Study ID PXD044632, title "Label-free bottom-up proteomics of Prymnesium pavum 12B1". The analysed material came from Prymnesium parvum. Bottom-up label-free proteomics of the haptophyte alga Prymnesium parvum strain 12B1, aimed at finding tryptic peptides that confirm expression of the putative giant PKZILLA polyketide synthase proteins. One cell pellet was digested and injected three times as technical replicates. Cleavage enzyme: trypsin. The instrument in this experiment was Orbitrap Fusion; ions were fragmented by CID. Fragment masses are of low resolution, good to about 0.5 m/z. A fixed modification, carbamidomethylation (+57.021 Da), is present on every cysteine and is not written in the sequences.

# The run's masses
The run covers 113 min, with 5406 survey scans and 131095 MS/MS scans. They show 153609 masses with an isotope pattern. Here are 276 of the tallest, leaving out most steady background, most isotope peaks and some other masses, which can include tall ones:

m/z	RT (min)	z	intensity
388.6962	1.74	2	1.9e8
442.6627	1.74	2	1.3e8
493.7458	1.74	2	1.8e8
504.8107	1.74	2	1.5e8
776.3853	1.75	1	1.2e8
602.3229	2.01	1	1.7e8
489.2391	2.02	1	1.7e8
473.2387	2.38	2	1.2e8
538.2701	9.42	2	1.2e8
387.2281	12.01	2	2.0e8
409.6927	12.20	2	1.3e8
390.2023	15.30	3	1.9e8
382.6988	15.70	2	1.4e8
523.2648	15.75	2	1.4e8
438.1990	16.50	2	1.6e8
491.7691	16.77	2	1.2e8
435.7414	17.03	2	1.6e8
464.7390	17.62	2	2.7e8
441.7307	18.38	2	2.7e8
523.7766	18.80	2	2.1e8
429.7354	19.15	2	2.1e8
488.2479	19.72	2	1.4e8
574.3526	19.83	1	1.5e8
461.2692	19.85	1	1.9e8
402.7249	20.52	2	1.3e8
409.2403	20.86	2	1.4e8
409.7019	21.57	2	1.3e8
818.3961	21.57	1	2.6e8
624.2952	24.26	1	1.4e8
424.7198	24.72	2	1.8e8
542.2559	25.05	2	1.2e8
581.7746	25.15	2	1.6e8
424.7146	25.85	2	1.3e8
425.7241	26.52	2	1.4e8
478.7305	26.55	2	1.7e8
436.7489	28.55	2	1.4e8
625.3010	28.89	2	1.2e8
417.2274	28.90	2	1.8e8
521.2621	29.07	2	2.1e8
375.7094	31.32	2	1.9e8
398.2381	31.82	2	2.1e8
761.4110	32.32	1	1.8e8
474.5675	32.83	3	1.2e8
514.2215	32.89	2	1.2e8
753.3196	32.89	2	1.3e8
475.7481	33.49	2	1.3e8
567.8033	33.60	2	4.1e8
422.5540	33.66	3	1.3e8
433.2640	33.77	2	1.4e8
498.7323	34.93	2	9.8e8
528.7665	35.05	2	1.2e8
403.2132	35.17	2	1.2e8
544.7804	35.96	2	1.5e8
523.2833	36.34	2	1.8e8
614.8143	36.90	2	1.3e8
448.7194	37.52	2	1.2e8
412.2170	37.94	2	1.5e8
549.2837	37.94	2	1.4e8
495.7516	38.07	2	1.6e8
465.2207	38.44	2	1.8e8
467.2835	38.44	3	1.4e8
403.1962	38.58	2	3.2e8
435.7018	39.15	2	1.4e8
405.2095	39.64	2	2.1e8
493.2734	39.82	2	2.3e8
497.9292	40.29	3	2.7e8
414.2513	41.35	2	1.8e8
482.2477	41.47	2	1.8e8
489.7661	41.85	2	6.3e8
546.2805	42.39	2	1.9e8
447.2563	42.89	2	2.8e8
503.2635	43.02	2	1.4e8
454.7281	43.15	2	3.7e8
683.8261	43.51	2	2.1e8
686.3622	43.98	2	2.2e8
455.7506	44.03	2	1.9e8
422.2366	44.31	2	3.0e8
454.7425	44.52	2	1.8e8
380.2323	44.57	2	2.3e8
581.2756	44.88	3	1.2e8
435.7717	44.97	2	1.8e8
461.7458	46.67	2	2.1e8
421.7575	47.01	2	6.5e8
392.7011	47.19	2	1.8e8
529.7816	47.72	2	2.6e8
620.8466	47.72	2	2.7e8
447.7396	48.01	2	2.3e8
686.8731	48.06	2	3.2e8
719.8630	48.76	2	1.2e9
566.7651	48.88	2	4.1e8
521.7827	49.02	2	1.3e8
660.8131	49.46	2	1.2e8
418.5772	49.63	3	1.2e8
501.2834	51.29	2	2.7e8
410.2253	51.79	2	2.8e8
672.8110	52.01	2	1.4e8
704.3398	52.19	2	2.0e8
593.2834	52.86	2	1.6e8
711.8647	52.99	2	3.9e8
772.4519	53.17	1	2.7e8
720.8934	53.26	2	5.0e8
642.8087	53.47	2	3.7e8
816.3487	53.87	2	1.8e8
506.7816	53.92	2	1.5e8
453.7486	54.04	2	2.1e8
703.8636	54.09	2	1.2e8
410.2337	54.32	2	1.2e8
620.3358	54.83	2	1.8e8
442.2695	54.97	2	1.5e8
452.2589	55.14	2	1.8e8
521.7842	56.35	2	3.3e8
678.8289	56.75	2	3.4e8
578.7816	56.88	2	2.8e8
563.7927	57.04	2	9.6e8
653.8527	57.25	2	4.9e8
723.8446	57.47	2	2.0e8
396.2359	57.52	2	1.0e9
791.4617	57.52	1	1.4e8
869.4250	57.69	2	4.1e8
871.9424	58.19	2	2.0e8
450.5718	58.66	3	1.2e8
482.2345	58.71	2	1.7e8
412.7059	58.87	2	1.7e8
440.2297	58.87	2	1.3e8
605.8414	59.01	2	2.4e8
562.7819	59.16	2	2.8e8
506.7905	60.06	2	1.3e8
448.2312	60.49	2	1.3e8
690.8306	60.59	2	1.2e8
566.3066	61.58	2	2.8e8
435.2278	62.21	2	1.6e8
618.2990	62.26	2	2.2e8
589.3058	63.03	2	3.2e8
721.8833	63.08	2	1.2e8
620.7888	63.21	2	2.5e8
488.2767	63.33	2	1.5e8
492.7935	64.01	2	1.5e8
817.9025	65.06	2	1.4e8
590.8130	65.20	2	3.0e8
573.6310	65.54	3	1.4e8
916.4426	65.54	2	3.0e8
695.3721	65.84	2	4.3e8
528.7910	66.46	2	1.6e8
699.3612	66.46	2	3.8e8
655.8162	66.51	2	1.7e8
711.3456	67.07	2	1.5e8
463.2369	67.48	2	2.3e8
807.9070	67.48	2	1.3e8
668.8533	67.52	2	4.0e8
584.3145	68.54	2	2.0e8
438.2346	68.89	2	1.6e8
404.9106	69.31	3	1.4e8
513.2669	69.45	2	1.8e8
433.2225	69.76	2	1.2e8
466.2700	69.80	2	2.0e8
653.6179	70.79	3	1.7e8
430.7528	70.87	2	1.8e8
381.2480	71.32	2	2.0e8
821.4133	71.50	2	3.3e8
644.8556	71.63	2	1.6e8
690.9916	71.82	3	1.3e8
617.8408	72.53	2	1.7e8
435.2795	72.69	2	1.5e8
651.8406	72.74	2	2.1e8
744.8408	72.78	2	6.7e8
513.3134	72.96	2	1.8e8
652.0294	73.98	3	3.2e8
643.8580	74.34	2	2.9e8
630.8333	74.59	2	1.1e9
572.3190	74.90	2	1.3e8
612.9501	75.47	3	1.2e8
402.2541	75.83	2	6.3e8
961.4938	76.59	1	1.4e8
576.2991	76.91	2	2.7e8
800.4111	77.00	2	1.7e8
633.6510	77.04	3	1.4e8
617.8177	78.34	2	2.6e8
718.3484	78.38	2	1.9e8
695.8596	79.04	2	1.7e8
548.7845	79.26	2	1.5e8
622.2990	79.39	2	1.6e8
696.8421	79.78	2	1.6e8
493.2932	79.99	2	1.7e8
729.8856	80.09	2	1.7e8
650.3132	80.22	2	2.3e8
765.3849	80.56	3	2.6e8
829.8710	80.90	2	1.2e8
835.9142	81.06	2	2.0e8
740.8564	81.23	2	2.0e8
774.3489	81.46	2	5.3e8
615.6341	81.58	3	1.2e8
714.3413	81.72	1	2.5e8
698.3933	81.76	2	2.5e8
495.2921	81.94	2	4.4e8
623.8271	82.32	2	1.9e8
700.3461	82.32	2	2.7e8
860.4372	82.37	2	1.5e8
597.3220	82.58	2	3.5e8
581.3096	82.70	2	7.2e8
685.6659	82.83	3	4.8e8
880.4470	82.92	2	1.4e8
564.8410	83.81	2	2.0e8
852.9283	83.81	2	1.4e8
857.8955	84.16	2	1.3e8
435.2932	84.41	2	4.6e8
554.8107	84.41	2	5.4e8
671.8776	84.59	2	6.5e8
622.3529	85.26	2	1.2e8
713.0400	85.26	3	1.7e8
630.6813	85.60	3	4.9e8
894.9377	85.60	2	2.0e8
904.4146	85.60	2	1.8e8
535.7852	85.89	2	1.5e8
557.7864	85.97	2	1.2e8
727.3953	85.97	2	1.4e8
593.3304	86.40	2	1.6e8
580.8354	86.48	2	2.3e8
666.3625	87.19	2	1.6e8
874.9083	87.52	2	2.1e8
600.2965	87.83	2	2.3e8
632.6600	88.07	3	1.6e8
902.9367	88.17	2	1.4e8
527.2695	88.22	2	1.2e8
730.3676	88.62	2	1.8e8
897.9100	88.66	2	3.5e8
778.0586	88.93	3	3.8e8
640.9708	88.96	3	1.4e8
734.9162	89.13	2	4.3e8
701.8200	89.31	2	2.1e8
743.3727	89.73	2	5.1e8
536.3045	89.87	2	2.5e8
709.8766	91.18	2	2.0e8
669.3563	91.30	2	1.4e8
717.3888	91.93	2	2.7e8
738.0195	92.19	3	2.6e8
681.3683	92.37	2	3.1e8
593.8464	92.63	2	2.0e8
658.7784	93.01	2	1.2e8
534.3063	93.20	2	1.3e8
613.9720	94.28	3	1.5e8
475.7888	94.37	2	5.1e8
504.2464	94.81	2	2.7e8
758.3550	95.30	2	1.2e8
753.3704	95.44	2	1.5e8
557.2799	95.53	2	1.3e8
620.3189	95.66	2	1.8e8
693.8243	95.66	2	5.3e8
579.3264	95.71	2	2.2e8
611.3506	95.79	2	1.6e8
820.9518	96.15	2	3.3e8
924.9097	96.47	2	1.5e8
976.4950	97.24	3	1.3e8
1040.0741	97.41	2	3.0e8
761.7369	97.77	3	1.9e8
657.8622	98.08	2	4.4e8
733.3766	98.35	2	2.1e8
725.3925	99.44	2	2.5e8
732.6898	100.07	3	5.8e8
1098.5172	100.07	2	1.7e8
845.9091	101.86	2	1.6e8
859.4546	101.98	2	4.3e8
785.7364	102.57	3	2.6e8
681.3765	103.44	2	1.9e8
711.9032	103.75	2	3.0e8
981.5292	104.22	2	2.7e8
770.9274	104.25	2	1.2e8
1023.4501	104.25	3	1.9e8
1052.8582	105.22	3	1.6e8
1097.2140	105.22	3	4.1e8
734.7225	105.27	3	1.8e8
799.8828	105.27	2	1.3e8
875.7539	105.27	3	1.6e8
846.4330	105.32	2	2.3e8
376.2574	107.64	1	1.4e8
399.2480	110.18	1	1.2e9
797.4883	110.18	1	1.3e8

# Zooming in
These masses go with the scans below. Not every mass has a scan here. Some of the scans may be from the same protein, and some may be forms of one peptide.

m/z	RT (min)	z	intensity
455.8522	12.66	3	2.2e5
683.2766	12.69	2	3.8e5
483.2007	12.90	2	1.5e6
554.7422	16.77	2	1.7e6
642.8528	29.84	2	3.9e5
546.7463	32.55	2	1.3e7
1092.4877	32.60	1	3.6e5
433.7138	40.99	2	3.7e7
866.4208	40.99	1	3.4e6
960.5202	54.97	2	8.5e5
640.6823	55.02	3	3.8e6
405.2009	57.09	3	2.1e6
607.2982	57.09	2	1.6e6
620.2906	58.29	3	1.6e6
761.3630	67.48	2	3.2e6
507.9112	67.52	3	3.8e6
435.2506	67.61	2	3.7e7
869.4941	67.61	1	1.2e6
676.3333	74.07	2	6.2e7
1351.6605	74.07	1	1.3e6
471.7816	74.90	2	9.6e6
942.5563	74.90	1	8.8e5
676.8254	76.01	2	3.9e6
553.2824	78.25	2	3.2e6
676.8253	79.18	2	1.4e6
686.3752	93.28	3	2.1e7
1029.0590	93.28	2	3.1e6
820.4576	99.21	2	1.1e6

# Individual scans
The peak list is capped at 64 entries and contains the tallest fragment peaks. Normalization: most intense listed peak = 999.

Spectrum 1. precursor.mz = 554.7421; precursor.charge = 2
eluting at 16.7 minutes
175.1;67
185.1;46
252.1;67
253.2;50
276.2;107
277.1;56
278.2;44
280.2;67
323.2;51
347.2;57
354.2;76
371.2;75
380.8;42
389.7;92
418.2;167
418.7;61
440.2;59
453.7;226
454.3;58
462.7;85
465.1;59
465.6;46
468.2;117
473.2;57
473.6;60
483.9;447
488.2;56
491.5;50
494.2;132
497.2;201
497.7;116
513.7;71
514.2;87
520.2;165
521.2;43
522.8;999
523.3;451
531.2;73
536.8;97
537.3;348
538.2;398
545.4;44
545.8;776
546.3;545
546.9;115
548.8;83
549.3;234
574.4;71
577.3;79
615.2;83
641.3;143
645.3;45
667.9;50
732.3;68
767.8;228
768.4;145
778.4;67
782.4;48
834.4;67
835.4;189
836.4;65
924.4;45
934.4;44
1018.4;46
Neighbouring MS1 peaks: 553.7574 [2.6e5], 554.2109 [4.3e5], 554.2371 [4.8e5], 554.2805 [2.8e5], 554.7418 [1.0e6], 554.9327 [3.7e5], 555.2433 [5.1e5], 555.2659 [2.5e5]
Fragment ions:
b2-H2O: 185.1
y2: 276.2
y3: 347.2
y6(2+): 389.7
y7(2+): 418.2
a5: 440.2
y8(2+): 453.7
b5: 468.2
y4: 494.2
y9(2+): 497.2
parent-H2O(2+): 545.8
b6: 615.2
y5: 641.3
y6: 778.4
y7: 835.4
y7 13C: 836.4
b9: 934.4
Matches:
1. DSAGHM(ox)FATR, firm
Protein: 40S ribosomal protein S4 (AB1Y20_009861, A0AB34K5G3)

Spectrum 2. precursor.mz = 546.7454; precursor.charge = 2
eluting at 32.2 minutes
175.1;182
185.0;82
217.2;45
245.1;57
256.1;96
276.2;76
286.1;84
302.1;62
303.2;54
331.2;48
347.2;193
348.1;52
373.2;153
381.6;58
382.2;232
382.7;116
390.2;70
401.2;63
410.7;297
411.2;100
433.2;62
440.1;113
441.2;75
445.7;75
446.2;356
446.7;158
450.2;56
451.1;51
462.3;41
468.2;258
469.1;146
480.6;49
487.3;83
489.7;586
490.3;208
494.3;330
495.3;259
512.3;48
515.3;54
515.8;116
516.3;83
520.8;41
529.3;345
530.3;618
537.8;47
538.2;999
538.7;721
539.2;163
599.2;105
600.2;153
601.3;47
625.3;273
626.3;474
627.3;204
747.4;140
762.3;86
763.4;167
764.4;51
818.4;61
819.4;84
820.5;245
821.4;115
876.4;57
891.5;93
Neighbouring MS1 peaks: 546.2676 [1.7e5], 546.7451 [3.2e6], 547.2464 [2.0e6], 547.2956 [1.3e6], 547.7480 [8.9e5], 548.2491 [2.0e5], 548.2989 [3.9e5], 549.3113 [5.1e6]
Compared with scan 1, the neutral mass is about 15.99 Da lighter. The peaks in common include scan 1's b5, y2, y3 and y4. Shifted by that mass, divided by the ion's charge: that scan's b6 to 599.2, y5 to 625.3, y6 to 762.3, y6(2+) to 381.6, y7 to 819.4.
Fragment ions:
y1: 175.1
b2-H2O: 185.0
b3-H2O: 256.1
y2: 276.2
b4: 331.2
y3: 347.2
y6(2+): 381.6
a5: 440.1
y8(2+): 446.2
b5-H2O: 450.2
b5: 468.2
y4: 494.3
parent-H2O(2+): 538.2
parent-NH3(2+): 538.7
b6: 599.2
y5: 625.3
y6: 762.3
y7: 819.4
Matches:
1. DSAGHMFATR, firm
Protein: 40S ribosomal protein S4 (AB1Y20_009861, A0AB34K5G3)

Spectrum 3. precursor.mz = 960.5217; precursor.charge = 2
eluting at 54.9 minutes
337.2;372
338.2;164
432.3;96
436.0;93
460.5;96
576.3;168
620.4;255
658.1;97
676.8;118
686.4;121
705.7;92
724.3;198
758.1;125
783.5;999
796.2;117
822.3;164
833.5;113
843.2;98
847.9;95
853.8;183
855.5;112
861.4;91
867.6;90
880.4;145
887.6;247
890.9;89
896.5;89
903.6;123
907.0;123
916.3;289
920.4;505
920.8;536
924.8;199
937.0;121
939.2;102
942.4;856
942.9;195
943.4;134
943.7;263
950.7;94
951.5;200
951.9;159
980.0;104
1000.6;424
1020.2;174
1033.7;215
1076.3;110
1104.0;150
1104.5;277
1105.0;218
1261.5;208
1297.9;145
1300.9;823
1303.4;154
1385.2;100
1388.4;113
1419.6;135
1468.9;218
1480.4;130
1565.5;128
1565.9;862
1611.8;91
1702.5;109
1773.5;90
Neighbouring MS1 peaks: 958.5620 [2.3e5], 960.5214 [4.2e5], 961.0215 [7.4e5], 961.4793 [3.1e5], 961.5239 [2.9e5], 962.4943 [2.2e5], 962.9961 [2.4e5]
Fragment ions:
b3-H2O: 337.2
y5-NH3: 432.3
b6: 620.4
y15(2+): 686.4
y8: 724.3
y17(2+): 783.5
b9: 887.6
y19(2+): 896.5
y10: 920.8
parent-H2O(2+): 951.5
b10: 1000.6
y11: 1033.7
y12: 1104.5
b13: 1297.9
y14: 1300.9
y16: 1468.9
y17: 1565.9
b17-H2O: 1611.8
Matches:
1. KPEPPAPVAIPVTSSGTGSK, firm
Protein: Uncharacterized protein (AB1Y20_003069, A0AB34JB55)

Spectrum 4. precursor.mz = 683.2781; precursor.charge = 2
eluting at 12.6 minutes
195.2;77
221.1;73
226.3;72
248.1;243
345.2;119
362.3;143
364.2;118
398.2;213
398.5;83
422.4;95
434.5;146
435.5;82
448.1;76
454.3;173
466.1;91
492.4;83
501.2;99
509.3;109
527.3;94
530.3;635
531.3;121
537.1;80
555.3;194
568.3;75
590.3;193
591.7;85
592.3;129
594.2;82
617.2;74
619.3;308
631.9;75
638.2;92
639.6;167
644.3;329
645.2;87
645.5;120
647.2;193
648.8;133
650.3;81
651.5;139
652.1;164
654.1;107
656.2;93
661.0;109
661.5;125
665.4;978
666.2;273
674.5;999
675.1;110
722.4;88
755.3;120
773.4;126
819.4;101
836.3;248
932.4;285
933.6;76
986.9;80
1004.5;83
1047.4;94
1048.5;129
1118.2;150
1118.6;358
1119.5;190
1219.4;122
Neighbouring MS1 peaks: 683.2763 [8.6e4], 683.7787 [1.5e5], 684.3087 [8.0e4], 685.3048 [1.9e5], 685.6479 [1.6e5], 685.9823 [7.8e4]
Fragment ions:
b2 or y2: 248.1
y3-NH3: 345.2
y3: 362.3
y5: 530.3
y5 13C: 531.3
b5: 594.2
y6: 644.3
y6 13C: 645.2
parent-H2O(2+): 674.5
b6: 722.4
b7-NH3: 819.4
b7: 836.3
y8: 932.4
b9: 1004.5
y9: 1047.4
y10: 1118.6
y10 13C: 1119.5
b11: 1219.4
Matches:
1. SCADCQNPANTK, firm
Protein: EGF-like domain-containing protein (AB1Y20_002048, A0AB34J7F2)

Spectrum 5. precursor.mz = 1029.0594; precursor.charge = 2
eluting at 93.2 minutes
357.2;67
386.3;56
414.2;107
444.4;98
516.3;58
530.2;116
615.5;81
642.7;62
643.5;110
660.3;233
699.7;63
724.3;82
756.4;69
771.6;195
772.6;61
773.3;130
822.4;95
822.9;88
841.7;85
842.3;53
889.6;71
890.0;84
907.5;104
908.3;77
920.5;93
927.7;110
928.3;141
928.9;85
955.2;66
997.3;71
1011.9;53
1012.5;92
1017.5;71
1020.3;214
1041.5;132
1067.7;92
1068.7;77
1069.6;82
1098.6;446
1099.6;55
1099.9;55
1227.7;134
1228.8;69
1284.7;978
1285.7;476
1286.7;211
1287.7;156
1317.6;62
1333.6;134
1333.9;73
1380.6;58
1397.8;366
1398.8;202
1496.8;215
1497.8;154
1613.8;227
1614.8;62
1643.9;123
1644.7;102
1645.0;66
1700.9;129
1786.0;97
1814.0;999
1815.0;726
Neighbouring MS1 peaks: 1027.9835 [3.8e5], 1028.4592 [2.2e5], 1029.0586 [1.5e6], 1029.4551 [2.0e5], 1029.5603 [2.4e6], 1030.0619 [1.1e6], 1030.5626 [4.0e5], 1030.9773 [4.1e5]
Fragment ions:
y3: 357.2
a4: 386.3
b4: 414.2
y4: 444.4
b6: 660.3
y13(2+): 699.7
b7-NH3: 756.4
y7: 771.6
y7 13C: 772.6
b7: 773.3
y15(2+): 822.4
b17(2+): 907.5
y8: 927.7
y17(2+): 928.9
parent-H2O(2+): 1020.3
y9: 1041.5
y10: 1098.6
y10 13C: 1099.6
y11: 1227.7
y11 13C: 1228.8
y12: 1284.7
y12 13C: 1285.7
y13-NH3: 1380.6
y13: 1397.8
y13 13C: 1398.8
y14: 1496.8
y14 13C: 1497.8
b15: 1613.8
b15 13C: 1614.8
y15: 1643.9
b16: 1700.9
a17: 1786.0
b17: 1814.0
b17 13C: 1815.0
Matches:
1. LSNVFVIGEGNRPMVSLPK, firm
Protein: 40S ribosomal protein S4 (AB1Y20_009861, A0AB34K5G3)

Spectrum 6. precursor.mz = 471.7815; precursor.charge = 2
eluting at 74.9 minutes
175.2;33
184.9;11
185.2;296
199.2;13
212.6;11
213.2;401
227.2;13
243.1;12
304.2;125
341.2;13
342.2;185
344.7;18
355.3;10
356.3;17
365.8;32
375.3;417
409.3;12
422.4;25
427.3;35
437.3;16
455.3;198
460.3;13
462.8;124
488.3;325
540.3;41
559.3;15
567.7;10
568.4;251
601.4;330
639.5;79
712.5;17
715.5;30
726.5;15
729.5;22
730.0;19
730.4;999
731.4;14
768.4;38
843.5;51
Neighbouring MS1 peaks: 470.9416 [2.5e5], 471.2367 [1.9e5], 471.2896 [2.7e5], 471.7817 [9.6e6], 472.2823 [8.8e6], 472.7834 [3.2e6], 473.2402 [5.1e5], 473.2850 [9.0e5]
Fragment ions:
y1: 175.2
a2: 185.2
b2: 213.2
y2: 304.2
b3: 342.2
y6(2+): 365.8
y3: 375.3
y7(2+): 422.4
a4: 427.3
b4: 455.3
parent-H2O(2+): 462.8
y4: 488.3
a5: 540.3
b5: 568.4
y5: 601.4
b6: 639.5
y6: 730.4
y6 13C: 731.4
b7: 768.4
y7: 843.5
Matches:
1. VLELLAER, firm
Protein: Cysteinyl-tRNA ligase anticodon binding domain-containing protein (AB1Y20_005677, A0AB34J786)

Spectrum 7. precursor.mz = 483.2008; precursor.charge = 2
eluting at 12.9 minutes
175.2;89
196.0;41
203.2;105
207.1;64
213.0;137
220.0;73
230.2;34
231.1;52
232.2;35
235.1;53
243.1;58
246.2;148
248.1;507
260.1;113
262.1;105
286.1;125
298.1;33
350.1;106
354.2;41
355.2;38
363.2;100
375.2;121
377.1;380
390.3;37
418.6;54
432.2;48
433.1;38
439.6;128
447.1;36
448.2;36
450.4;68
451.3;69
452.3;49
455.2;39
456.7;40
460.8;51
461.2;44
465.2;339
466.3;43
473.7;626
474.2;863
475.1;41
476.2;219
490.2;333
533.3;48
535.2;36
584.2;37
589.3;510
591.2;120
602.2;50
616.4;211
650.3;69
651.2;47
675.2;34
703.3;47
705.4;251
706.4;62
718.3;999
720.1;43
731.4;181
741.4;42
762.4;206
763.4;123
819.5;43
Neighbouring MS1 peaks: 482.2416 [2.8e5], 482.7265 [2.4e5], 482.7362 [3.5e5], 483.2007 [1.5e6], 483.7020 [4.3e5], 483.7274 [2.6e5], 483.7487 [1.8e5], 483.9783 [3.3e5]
Fragment ions:
y1: 175.2
a2: 220.0
b2-H2O: 230.2
y2: 246.2
b2: 248.1
y5-H2O(2+): 286.1
y3: 375.2
b3: 377.1
y7(2+): 439.6
parent-H2O(2+): 474.2
b4: 476.2
y4: 490.2
y5: 589.3
b5: 591.2
y6: 718.3
Matches:
1. SCEVDEAR, firm
Protein: Cysteinyl-tRNA ligase anticodon binding domain-containing protein (AB1Y20_005677, A0AB34J786)

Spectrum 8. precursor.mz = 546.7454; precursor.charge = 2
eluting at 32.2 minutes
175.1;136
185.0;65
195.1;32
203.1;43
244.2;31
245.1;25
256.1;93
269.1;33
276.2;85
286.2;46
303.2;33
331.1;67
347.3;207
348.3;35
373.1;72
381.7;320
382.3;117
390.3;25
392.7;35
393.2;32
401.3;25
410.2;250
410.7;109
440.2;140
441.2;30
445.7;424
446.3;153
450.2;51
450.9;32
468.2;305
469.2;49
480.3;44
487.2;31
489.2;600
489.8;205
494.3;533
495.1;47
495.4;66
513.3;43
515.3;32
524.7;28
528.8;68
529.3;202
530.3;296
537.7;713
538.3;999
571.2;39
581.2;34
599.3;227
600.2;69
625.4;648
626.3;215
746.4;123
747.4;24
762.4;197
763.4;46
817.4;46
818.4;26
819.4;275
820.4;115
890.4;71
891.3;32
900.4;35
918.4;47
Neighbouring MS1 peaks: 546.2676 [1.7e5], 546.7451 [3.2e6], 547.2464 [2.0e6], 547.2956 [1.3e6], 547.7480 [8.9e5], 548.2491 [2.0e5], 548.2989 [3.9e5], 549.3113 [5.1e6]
Same precursor as scan 2 and at about the same time. The peaks in common include that scan's y2, y3, y4, y5, y6, y6(2+), y7 and y8(2+).
Fragment ions:
y1 or a2: 175.1
b2-H2O: 185.0
b2: 203.1
b3-H2O: 256.1
y2: 276.2
a4: 303.2
b4: 331.1
y3: 347.3
y6(2+): 381.7
y7(2+): 410.2
a5: 440.2
y8(2+): 445.7
b5-H2O: 450.2
b5: 468.2
b5 13C: 469.2
y9(2+): 489.2
y4: 494.3
parent-H2O(2+): 537.7
a6: 571.2
b6-H2O: 581.2
b6: 599.3
b6 13C: 600.2
y5: 625.4
y5 13C: 626.3
b7: 746.4
b7 13C: 747.4
y6: 762.4
y6 13C: 763.4
b8: 817.4
b8 13C: 818.4
y7: 819.4
y7 13C: 820.4
b9-H2O: 900.4
b9: 918.4
Matches:
1. DSAGHMFATR, firm
Protein: 40S ribosomal protein S4 (AB1Y20_009861, A0AB34K5G3)

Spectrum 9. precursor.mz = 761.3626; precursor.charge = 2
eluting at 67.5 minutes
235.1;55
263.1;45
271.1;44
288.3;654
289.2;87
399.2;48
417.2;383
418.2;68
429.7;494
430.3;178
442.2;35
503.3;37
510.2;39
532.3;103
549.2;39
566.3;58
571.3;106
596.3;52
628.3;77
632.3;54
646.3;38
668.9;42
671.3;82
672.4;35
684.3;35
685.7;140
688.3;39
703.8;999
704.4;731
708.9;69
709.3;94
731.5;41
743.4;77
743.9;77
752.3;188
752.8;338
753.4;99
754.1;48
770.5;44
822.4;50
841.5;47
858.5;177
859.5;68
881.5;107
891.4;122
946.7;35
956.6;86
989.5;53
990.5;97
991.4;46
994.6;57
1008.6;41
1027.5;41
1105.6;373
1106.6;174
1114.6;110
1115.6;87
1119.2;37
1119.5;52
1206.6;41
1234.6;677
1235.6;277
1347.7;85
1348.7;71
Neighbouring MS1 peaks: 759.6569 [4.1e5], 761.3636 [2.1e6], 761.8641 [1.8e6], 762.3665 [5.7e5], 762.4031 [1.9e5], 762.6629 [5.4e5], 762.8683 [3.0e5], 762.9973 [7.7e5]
Fragment ions:
a2: 235.1
b2: 263.1
y2-NH3: 271.1
y2: 288.3
y3-H2O: 399.2
y3: 417.2
y3 13C: 418.2
y7(2+): 429.7
y4 or b5-NH3: 532.3
b5: 549.2
y10(2+): 566.3
b6-H2O: 646.3
y5-NH3: 671.3
y5-NH3 13C: 672.4
y12(2+): 703.8
parent-H2O(2+): 752.8
y6-NH3: 770.5
y7-NH3: 841.5
y7: 858.5
y7 13C: 859.5
y8-NH3: 956.6
b9: 990.5
b9 13C: 991.4
y9-NH3: 1027.5
b10: 1105.6
b10 13C: 1106.6
y10-NH3: 1114.6
y10-NH3 13C: 1115.6
a11: 1206.6
b11: 1234.6
b11 13C: 1235.6
b12: 1347.7
b12 13C: 1348.7
Matches:
1. DFQSADAVRDELR, firm
Protein: Cysteinyl-tRNA ligase anticodon binding domain-containing protein (AB1Y20_005677, A0AB34J786)

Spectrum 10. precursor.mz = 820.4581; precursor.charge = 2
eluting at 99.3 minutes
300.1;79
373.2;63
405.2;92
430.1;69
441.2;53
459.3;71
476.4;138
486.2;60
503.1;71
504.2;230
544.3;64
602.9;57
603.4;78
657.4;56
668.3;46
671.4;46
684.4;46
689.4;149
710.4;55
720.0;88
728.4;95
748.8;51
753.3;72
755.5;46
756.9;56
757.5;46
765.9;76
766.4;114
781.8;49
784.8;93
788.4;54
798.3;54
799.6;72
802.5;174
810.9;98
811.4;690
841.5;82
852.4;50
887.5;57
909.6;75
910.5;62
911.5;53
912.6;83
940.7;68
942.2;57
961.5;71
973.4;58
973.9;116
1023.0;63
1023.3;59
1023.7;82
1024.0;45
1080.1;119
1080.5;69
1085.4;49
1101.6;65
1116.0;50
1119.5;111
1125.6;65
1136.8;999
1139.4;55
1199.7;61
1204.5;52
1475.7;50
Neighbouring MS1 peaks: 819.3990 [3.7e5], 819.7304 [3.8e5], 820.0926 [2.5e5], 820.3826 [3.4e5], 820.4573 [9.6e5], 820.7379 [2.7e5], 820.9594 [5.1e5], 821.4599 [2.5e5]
Fragment ions:
y3: 373.2
b4: 405.2
a5: 476.4
b5-H2O: 486.2
b5: 504.2
y6: 671.4
y7-H2O: 710.4
y7: 728.4
b8: 799.6
parent-H2O(2+): 811.4
y8: 841.5
b9: 912.6
y9: 940.7
b11-NH3: 1080.5
y11: 1136.8
Matches:
1. FGEAVPVVLGQLGPTR, firm
Protein: Amino acid transporter transmembrane domain-containing protein (AB1Y20_013558, A0AB34IHU4)

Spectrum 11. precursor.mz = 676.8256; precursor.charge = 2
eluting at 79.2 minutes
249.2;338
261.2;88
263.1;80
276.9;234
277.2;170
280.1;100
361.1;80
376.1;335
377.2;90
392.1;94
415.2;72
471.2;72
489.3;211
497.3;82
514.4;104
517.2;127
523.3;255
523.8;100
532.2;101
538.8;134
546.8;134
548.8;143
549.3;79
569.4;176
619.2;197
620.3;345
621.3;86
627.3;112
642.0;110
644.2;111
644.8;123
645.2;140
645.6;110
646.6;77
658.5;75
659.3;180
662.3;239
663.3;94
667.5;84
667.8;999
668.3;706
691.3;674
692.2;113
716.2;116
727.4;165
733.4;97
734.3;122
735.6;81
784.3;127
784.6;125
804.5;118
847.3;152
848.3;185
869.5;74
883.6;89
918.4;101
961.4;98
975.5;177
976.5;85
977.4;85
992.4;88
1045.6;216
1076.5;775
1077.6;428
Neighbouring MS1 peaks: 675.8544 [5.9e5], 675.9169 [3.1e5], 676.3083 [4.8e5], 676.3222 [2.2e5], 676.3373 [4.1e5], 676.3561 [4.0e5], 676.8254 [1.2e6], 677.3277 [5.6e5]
Fragment ions:
a2: 249.2
y3: 261.2
b2: 277.2
b3-NH3: 361.1
y4: 376.1
y4 13C: 377.2
y5-H2O: 471.2
y5: 489.3
b5-NH3: 532.2
y11(2+): 538.8
b5: 549.3
y6: 620.3
y6 13C: 621.3
b6-H2O: 644.2
b6-NH3: 645.2
b6: 662.3
b6 13C: 663.3
parent-H2O(2+): 667.8
y7: 691.3
y7 13C: 692.2
b7: 733.4
y8: 804.5
b8-NH3: 847.3
y9: 918.4
y10: 975.5
y10 13C: 976.5
b9: 977.4
y11: 1076.5
y11 13C: 1077.6
Matches:
1. FETGNLAMIN(deam)GGK, firm
Protein: 40S ribosomal protein S4 (AB1Y20_009861, A0AB34K5G3)

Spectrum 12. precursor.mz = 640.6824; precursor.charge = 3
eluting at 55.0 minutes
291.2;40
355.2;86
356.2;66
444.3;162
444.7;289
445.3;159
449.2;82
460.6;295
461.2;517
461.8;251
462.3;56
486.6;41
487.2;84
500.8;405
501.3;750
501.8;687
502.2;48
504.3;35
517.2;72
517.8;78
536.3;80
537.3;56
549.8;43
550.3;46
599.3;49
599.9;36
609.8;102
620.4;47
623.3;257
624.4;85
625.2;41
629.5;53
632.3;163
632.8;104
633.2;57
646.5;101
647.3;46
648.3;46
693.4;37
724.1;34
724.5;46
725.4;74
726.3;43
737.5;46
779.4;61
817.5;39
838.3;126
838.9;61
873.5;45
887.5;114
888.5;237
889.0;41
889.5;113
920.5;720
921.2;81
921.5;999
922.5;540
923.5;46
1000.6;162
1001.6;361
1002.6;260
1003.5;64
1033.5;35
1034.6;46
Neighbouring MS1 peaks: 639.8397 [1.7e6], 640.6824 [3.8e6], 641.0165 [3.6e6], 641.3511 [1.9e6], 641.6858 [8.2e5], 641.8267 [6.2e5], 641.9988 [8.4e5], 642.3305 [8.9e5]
Same neutral mass as scan 3, in a different charge state and at about the same time. Shared peaks include that scan's b6, b10, y8, y10 and y11.
Fragment ions:
y3: 291.2
b3: 355.2
b9(2+): 444.7
y5: 449.2
y10(2+): 461.2
b10(2+): 501.3
y11(2+): 517.2
y6: 536.3
b6: 620.4
y7: 623.3
y7 13C: 624.4
y8: 724.5
b9 or b19(2+): 887.5
y10: 920.5
b10: 1000.6
y11: 1033.5
Matches:
1. KPEPPAPVAIPVTSSGTGSK, good
Protein: Uncharacterized protein (AB1Y20_003069, A0AB34JB55)

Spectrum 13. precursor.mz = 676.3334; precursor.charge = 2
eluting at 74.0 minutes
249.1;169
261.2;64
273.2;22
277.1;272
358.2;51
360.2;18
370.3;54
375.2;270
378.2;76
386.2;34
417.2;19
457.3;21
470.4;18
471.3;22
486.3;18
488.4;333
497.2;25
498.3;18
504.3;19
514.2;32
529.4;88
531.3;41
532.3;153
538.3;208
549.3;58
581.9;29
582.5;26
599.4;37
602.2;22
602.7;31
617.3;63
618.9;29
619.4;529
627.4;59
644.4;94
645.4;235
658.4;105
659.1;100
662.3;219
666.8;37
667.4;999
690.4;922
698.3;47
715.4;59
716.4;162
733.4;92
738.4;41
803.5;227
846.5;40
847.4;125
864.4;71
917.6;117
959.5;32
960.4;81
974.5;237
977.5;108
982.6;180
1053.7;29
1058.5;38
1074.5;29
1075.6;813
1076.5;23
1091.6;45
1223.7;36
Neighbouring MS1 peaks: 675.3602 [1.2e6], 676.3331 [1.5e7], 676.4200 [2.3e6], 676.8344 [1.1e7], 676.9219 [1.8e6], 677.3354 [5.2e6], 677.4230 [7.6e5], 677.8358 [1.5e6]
Compared with scan 11, the neutral mass is about 0.98 Da lighter. Shared peaks include that scan's b2, b5, b6, b7, b9, y3 and y11(2+).
Fragment ions:
a2: 249.1
y3: 261.2
b2: 277.1
y4-NH3: 358.2
b3-H2O: 360.2
y4: 375.2
b3: 378.2
b4-H2O: 417.2
y5-H2O: 470.4
y5-NH3: 471.3
y5: 488.4
y11-H2O(2+): 529.4
b5-H2O: 531.3
b5-NH3: 532.3
y11(2+): 538.3
b5: 549.3
y6: 619.4
b6-H2O: 644.4
b6-NH3: 645.4
b6: 662.3
parent-H2O(2+): 667.4
y7: 690.4
b7-H2O: 715.4
b7-NH3: 716.4
b7: 733.4
y8: 803.5
b8-H2O: 846.5
b8-NH3: 847.4
b8: 864.4
y9: 917.6
b9-H2O: 959.5
b9-NH3: 960.4
y10: 974.5
b9: 977.5
y11-NH3: 1058.5
b10-NH3: 1074.5
y11: 1075.6
y11 13C: 1076.5
b10: 1091.6
Matches:
1. FETGNLAMINGGK, firm
Protein: 40S ribosomal protein S4 (AB1Y20_009861, A0AB34K5G3)

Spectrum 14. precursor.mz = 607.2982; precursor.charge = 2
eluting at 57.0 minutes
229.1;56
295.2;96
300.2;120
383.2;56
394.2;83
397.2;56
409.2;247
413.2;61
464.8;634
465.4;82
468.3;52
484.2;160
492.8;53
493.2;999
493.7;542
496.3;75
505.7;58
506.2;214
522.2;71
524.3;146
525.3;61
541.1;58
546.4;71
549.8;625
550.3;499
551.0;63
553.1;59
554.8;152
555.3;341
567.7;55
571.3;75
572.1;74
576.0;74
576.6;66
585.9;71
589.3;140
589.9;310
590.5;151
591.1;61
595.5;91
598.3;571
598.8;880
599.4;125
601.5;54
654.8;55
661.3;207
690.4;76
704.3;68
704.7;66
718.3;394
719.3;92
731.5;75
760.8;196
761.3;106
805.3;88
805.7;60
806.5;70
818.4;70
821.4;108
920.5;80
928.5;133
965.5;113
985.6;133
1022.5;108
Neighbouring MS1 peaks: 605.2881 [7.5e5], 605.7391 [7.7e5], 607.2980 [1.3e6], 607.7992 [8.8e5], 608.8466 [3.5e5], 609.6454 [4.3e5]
Fragment ions:
b4: 383.2
y3: 409.2
y8(2+): 464.8
a5: 468.3
y9(2+): 493.2
b5: 496.3
y4-H2O: 506.2
y4: 524.3
y10(2+): 549.8
parent-H2O(2+): 598.3
y5: 661.3
b7: 690.4
y6: 718.3
y6 13C: 719.3
b8: 805.3
y8: 928.5
y9: 985.6
Matches:
1. DLGPLGHDYAR, firm
Protein: Cysteinyl-tRNA ligase anticodon binding domain-containing protein (AB1Y20_005677, A0AB34J786)

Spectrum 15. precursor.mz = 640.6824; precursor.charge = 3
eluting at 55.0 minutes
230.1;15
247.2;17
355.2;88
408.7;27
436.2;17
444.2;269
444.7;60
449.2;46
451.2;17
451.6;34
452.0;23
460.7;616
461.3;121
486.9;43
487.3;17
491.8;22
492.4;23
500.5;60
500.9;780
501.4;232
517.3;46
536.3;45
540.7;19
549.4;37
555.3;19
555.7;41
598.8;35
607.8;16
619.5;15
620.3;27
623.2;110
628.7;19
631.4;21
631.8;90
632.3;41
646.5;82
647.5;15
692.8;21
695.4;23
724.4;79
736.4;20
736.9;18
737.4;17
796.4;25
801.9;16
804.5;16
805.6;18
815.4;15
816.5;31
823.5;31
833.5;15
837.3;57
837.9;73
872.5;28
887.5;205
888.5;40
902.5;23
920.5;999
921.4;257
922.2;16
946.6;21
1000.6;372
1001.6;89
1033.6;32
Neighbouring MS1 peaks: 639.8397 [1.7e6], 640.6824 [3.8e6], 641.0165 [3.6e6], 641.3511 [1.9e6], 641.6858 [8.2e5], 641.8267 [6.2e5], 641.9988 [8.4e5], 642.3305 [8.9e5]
Same precursor as scan 12 and at about the same time. Recurring here: scan 12's y5, y6, y7, y8, y10, y10(2+), y11 and y11(2+).
Fragment ions:
b3: 355.2
b9(2+): 444.2
y5: 449.2
y10(2+): 460.7
b10-H2O(2+): 491.8
b10(2+): 500.9
y11(2+): 517.3
y6: 536.3
b12(2+): 598.8
b6: 620.3
y7: 623.2
y8: 724.4
b15(2+): 736.4
b8: 816.5
y9: 823.5
b9 or b19(2+): 887.5
y10-H2O: 902.5
y10: 920.5
y10 13C: 921.4
b10: 1000.6
b10 13C: 1001.6
y11: 1033.6
Matches:
1. KPEPPAPVAIPVTSSGTGSK, firm
Protein: Uncharacterized protein (AB1Y20_003069, A0AB34JB55)

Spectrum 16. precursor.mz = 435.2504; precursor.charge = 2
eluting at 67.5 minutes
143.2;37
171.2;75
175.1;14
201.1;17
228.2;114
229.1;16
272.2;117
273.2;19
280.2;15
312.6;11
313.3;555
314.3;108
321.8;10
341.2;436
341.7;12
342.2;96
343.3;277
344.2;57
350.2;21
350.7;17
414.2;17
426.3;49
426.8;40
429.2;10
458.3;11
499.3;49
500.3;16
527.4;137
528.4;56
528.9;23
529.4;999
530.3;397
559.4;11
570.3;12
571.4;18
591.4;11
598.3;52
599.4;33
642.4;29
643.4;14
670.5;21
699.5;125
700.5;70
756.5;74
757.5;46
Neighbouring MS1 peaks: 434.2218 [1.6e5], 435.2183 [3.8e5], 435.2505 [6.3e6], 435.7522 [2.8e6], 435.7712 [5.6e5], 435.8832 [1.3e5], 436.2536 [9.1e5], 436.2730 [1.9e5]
Fragment ions:
a2: 143.2
b2: 171.2
y1: 175.1
b3: 228.2
y2: 272.2
a4: 313.3
b4: 341.2
y3: 343.3
y6(2+): 350.2
parent-H2O(2+): 426.3
a5: 499.3
b5: 527.4
b5 13C: 528.4
y4: 529.4
y4 13C: 530.3
b6: 598.3
y5: 642.4
y5 13C: 643.4
y6: 699.5
y6 13C: 700.5
y7: 756.5
y7 13C: 757.5
Matches:
1. LGGIWAPR, firm
Protein: 40S ribosomal protein S4 (AB1Y20_009861, A0AB34K5G3)

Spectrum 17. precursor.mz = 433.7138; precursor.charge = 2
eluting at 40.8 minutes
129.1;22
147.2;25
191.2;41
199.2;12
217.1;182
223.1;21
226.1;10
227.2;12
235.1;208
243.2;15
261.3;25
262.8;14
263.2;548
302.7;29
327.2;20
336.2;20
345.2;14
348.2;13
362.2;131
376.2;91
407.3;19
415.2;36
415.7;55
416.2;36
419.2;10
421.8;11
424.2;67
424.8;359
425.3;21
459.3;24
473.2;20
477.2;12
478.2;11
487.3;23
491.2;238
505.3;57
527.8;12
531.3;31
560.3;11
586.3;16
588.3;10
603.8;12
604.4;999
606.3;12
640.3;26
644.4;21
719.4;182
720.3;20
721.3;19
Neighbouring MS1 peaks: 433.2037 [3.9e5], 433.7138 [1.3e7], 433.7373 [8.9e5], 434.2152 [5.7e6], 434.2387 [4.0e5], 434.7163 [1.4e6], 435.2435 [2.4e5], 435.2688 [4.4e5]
Fragment ions:
y1-H2O: 129.1
y1: 147.2
a2: 235.1
y2: 261.3
b2: 263.2
y5(2+): 302.7
y3: 362.2
b3: 376.2
parent-H2O(2+): 424.8
b4-H2O: 487.3
y4: 491.2
b4: 505.3
y5: 604.4
y6: 719.4
Matches:
1. FDLETNK, firm
Protein: 40S ribosomal protein S4 (AB1Y20_009861, A0AB34K5G3)

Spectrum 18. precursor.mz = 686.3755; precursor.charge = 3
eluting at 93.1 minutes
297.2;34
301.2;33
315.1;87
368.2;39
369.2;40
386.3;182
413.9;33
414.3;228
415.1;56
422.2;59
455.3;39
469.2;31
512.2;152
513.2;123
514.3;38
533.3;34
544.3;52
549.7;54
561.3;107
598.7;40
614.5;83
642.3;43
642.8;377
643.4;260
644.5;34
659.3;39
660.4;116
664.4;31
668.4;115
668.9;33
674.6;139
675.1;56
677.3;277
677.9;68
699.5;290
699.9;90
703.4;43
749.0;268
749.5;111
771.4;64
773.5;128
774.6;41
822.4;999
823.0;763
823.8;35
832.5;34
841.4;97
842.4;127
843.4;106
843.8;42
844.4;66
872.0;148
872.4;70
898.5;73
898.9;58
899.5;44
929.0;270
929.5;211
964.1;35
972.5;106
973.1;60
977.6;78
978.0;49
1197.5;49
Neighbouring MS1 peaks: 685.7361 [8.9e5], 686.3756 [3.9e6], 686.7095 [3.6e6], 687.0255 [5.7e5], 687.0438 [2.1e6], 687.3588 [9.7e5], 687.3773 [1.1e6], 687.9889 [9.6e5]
The same neutral mass as scan 5, at another charge and at about the same time. The peaks in common include scan 5's b4, b6, b7, y7, y13(2+), y15(2+) and y17(2+).
Fragment ions:
b3-H2O: 297.2
b3: 315.1
a4 or y7(2+): 386.3
b4: 414.3
b4 13C: 415.1
a5: 533.3
b5-NH3: 544.3
y10(2+): 549.7
b5: 561.3
y11(2+): 614.5
y12(2+): 642.8
b6: 660.4
y6: 674.6
y13(2+): 699.5
y14(2+) or b14-H2O(2+): 749.0
y7: 771.4
b7: 773.5
b7 13C: 774.6
y15(2+): 822.4
y16(2+): 872.0
y17(2+): 929.0
y18(2+): 972.5
Matches:
1. LSNVFVIGEGNRPMVSLPK, firm
Protein: 40S ribosomal protein S4 (AB1Y20_009861, A0AB34K5G3)

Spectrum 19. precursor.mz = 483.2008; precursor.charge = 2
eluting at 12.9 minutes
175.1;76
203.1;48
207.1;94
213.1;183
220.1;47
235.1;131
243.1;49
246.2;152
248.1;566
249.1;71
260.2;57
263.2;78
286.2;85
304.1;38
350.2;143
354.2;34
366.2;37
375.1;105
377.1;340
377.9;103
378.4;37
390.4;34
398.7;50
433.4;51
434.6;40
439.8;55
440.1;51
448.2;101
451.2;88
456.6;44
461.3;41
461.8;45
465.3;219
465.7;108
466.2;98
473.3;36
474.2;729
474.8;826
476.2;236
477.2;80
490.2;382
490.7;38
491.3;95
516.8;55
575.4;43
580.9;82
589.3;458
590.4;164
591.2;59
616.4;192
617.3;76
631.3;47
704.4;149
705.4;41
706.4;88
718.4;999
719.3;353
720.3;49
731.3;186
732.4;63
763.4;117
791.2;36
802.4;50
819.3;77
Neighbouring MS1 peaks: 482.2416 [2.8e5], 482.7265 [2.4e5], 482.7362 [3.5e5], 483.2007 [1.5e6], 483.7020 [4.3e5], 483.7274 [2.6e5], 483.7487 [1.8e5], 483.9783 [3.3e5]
Same precursor as scan 7 and at about the same time. Shared peaks include scan 7's b5, y1, y2, y3, y4, y5, y6 and y7(2+).
Fragment ions:
y1: 175.1
a2: 220.1
y2: 246.2
b2: 248.1
y3: 375.1
b3: 377.1
y7(2+): 439.8
a4: 448.2
y4-NH3: 473.3
parent-H2O(2+): 474.2
b4: 476.2
b4 13C: 477.2
y4: 490.2
y5: 589.3
y5 13C: 590.4
b5: 591.2
y6: 718.4
y6 13C: 719.3
b7: 791.2
Matches:
1. SCEVDEAR, firm
Protein: Cysteinyl-tRNA ligase anticodon binding domain-containing protein (AB1Y20_005677, A0AB34J786)

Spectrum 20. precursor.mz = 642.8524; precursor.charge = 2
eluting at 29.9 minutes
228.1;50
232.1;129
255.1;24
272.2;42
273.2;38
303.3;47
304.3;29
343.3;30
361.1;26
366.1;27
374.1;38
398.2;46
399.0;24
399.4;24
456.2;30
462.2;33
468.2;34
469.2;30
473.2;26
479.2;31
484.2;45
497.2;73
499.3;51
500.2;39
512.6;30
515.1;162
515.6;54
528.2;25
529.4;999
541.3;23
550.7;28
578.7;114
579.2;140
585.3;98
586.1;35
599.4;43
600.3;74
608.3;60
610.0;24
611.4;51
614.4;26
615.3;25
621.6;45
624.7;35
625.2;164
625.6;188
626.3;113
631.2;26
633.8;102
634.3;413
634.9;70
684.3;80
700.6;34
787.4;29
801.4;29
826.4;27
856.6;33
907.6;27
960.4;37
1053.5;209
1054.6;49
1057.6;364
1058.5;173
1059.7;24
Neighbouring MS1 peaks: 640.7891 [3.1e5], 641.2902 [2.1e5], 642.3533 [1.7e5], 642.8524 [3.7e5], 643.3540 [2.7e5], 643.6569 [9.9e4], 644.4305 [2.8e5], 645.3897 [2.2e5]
Fragment ions:
b2: 228.1
y2: 232.1
y4: 484.2
y9(2+): 529.4
y10(2+): 579.2
y5: 585.3
y5 13C: 586.1
parent-H2O(2+): 634.3
y6: 684.3
y8: 960.4
b9: 1053.5
b9 13C: 1054.6
y9: 1057.6
y9 13C: 1058.5
Matches:
1. KVPYIVTHDGR, firm
Protein: 40S ribosomal protein S4 (AB1Y20_009861, A0AB34K5G3)

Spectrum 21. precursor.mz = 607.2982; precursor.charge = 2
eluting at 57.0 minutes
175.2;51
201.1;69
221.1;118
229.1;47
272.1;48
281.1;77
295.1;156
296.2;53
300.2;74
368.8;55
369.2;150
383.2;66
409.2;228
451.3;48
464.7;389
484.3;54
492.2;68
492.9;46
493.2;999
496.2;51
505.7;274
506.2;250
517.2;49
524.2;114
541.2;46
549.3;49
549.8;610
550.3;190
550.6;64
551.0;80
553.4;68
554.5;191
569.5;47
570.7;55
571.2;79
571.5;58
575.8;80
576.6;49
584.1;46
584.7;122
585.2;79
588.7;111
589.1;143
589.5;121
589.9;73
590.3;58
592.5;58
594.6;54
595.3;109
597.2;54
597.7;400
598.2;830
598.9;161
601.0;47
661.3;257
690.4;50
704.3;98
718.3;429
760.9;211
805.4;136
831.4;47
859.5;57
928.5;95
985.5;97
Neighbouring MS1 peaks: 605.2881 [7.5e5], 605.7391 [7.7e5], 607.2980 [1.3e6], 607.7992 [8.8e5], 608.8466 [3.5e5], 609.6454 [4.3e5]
The same precursor as scan 14 and at about the same time. Shared peaks include that scan's y4, y5, y6, y8, y8(2+), y9, y9(2+) and y10(2+).
Fragment ions:
y1: 175.2
a2: 201.1
b4: 383.2
y3: 409.2
y8(2+): 464.7
y9(2+): 493.2
b5: 496.2
y4-H2O: 506.2
y4: 524.2
y10(2+): 549.8
b6: 553.4
parent-H2O(2+): 598.2
y5: 661.3
b7: 690.4
y6: 718.3
b8: 805.4
y7: 831.4
y8: 928.5
y9: 985.5
Matches:
1. DLGPLGHDYAR, firm
Protein: Cysteinyl-tRNA ligase anticodon binding domain-containing protein (AB1Y20_005677, A0AB34J786)

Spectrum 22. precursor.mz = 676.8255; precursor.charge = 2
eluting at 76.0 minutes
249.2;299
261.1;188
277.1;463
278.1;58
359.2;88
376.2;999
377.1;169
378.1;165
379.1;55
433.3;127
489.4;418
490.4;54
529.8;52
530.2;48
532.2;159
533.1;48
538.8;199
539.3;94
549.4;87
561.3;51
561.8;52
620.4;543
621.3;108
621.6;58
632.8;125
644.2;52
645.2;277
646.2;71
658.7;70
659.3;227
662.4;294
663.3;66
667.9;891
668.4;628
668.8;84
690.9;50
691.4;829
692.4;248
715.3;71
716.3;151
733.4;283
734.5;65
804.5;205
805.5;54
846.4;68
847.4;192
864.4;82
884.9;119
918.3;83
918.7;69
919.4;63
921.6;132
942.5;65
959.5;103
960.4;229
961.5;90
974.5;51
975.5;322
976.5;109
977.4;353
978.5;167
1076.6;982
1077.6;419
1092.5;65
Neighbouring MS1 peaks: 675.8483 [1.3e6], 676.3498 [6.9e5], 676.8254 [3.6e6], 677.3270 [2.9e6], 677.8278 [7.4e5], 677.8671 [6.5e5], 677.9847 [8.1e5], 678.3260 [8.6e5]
Same precursor as scan 11, but 3 min earlier. The peaks in common include that scan's y4, y5, y6, y7, y8, y10, y11 and y11(2+).
Fragment ions:
a2: 249.2
y3: 261.1
b2: 277.1
y4-NH3: 359.2
y4: 376.2
y4 13C: 377.1
y5: 489.4
y5 13C: 490.4
y11-H2O(2+): 529.8
b5-NH3: 532.2
b5-NH3 13C: 533.1
y11(2+): 538.8
b5: 549.4
y6: 620.4
y6 13C: 621.3
b6: 662.4
b6 13C: 663.3
parent-H2O(2+): 667.9
y7: 691.4
y7 13C: 692.4
b7-H2O: 715.3
b7-NH3: 716.3
b7: 733.4
b7 13C: 734.5
y8: 804.5
y8 13C: 805.5
b8-H2O: 846.4
b8-NH3: 847.4
b8: 864.4
b9-H2O: 959.5
b9-NH3: 960.4
b9-NH3 13C: 961.5
y10: 975.5
y10 13C: 976.5
b9: 977.4
b9 13C: 978.5
y11: 1076.6
y11 13C: 1077.6
b10: 1092.5
Matches:
1. FETGNLAMIN(deam)GGK, firm
Protein: 40S ribosomal protein S4 (AB1Y20_009861, A0AB34K5G3)

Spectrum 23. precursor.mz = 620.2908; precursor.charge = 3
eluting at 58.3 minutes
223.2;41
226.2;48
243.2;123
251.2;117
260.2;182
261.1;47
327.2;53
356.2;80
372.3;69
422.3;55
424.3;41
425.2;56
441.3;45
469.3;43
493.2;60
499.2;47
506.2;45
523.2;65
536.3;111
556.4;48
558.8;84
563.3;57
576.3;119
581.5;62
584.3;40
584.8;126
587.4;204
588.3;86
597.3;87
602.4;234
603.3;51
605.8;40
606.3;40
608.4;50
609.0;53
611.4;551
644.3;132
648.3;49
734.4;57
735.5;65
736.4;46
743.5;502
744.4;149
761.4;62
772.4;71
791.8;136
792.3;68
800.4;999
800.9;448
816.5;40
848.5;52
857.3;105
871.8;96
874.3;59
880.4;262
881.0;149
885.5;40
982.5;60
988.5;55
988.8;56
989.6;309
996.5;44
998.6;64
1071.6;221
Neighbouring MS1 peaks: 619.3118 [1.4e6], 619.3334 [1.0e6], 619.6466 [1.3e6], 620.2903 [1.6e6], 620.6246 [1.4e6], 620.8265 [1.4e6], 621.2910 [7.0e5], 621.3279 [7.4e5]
Fragment ions:
b2: 260.2
b3-H2O: 356.2
y8(2+): 493.2
y4: 499.2
b9(2+): 558.8
y14(3+): 587.4
y10(2+): 606.3
b5: 648.3
y6: 743.5
b6: 761.4
y13-H2O(2+): 791.8
y13(2+): 800.4
b14(2+): 857.3
y14-H2O(2+) or y7: 871.8
y14(2+): 880.4
b8: 988.5
Matches:
1. VCNNCLLNQPFSHQK, firm
Protein: Dynein light chain (AB1Y20_006962, A0AB34J2A3)

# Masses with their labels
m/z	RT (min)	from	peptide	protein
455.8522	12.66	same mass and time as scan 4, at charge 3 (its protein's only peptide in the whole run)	SCADCQNPANTK	EGF-like domain-containing protein (A0AB34J7F2) (rests on one peptide)
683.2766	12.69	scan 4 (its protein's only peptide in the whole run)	SCADCQNPANTK	EGF-like domain-containing protein (A0AB34J7F2) (rests on one peptide)
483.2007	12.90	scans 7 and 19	SCEVDEAR	Cysteinyl-tRNA ligase anticodon binding domain-containing protein (A0AB34J786)
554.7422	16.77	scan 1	DSAGHM(ox)FATR	40S ribosomal protein S4 (A0AB34K5G3)
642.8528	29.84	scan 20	KVPYIVTHDGR	40S ribosomal protein S4 (A0AB34K5G3)
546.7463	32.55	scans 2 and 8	DSAGHMFATR	40S ribosomal protein S4 (A0AB34K5G3)
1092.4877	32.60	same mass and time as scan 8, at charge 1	DSAGHMFATR	40S ribosomal protein S4 (A0AB34K5G3)
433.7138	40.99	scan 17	FDLETNK	40S ribosomal protein S4 (A0AB34K5G3)
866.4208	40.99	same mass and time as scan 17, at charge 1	FDLETNK	40S ribosomal protein S4 (A0AB34K5G3)
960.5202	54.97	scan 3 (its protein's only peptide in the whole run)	KPEPPAPVAIPVTSSGTGSK	Uncharacterized protein (A0AB34JB55) (rests on one peptide)
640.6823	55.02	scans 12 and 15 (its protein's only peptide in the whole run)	KPEPPAPVAIPVTSSGTGSK	Uncharacterized protein (A0AB34JB55) (rests on one peptide)
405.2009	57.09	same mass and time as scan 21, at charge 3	DLGPLGHDYAR	Cysteinyl-tRNA ligase anticodon binding domain-containing protein (A0AB34J786)
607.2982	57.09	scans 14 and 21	DLGPLGHDYAR	Cysteinyl-tRNA ligase anticodon binding domain-containing protein (A0AB34J786)
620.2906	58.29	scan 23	VCNNCLLNQPFSHQK	Dynein light chain (A0AB34J2A3)
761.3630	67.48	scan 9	DFQSADAVRDELR	Cysteinyl-tRNA ligase anticodon binding domain-containing protein (A0AB34J786)
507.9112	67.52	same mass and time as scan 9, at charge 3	DFQSADAVRDELR	Cysteinyl-tRNA ligase anticodon binding domain-containing protein (A0AB34J786)
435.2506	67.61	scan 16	LGGIWAPR	40S ribosomal protein S4 (A0AB34K5G3)
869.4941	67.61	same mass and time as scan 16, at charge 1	LGGIWAPR	40S ribosomal protein S4 (A0AB34K5G3)
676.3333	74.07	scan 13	FETGNLAMINGGK	40S ribosomal protein S4 (A0AB34K5G3)
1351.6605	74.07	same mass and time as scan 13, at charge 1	FETGNLAMINGGK	40S ribosomal protein S4 (A0AB34K5G3)
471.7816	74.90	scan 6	VLELLAER	Cysteinyl-tRNA ligase anticodon binding domain-containing protein (A0AB34J786)
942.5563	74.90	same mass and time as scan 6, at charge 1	VLELLAER	Cysteinyl-tRNA ligase anticodon binding domain-containing protein (A0AB34J786)
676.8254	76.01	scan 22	FETGNLAMIN(deam)GGK	40S ribosomal protein S4 (A0AB34K5G3)
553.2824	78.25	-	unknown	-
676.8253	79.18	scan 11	FETGNLAMIN(deam)GGK	40S ribosomal protein S4 (A0AB34K5G3)
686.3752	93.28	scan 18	LSNVFVIGEGNRPMVSLPK	40S ribosomal protein S4 (A0AB34K5G3)
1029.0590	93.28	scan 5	LSNVFVIGEGNRPMVSLPK	40S ribosomal protein S4 (A0AB34K5G3)
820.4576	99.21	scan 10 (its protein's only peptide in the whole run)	FGEAVPVVLGQLGPTR	Amino acid transporter transmembrane domain-containing protein (A0AB34IHU4) (rests on one peptide)

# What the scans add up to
- Scans 1, 2, 5, 8, 11, 13, 16, 17, 18, 20 and 22: 6 peptides of 40S ribosomal protein S4 (AB1Y20_009861, A0AB34K5G3). These scans cover residues 23-30, 135-145, 162-168, 175-187 and 212-240 of its 259 residues.
- Scans 6, 7, 9, 14, 19 and 21: 4 peptides of Cysteinyl-tRNA ligase anticodon binding domain-containing protein (AB1Y20_005677, A0AB34J786). These scans cover residues 220-232, 342-352 and 428-443 of its 547 residues.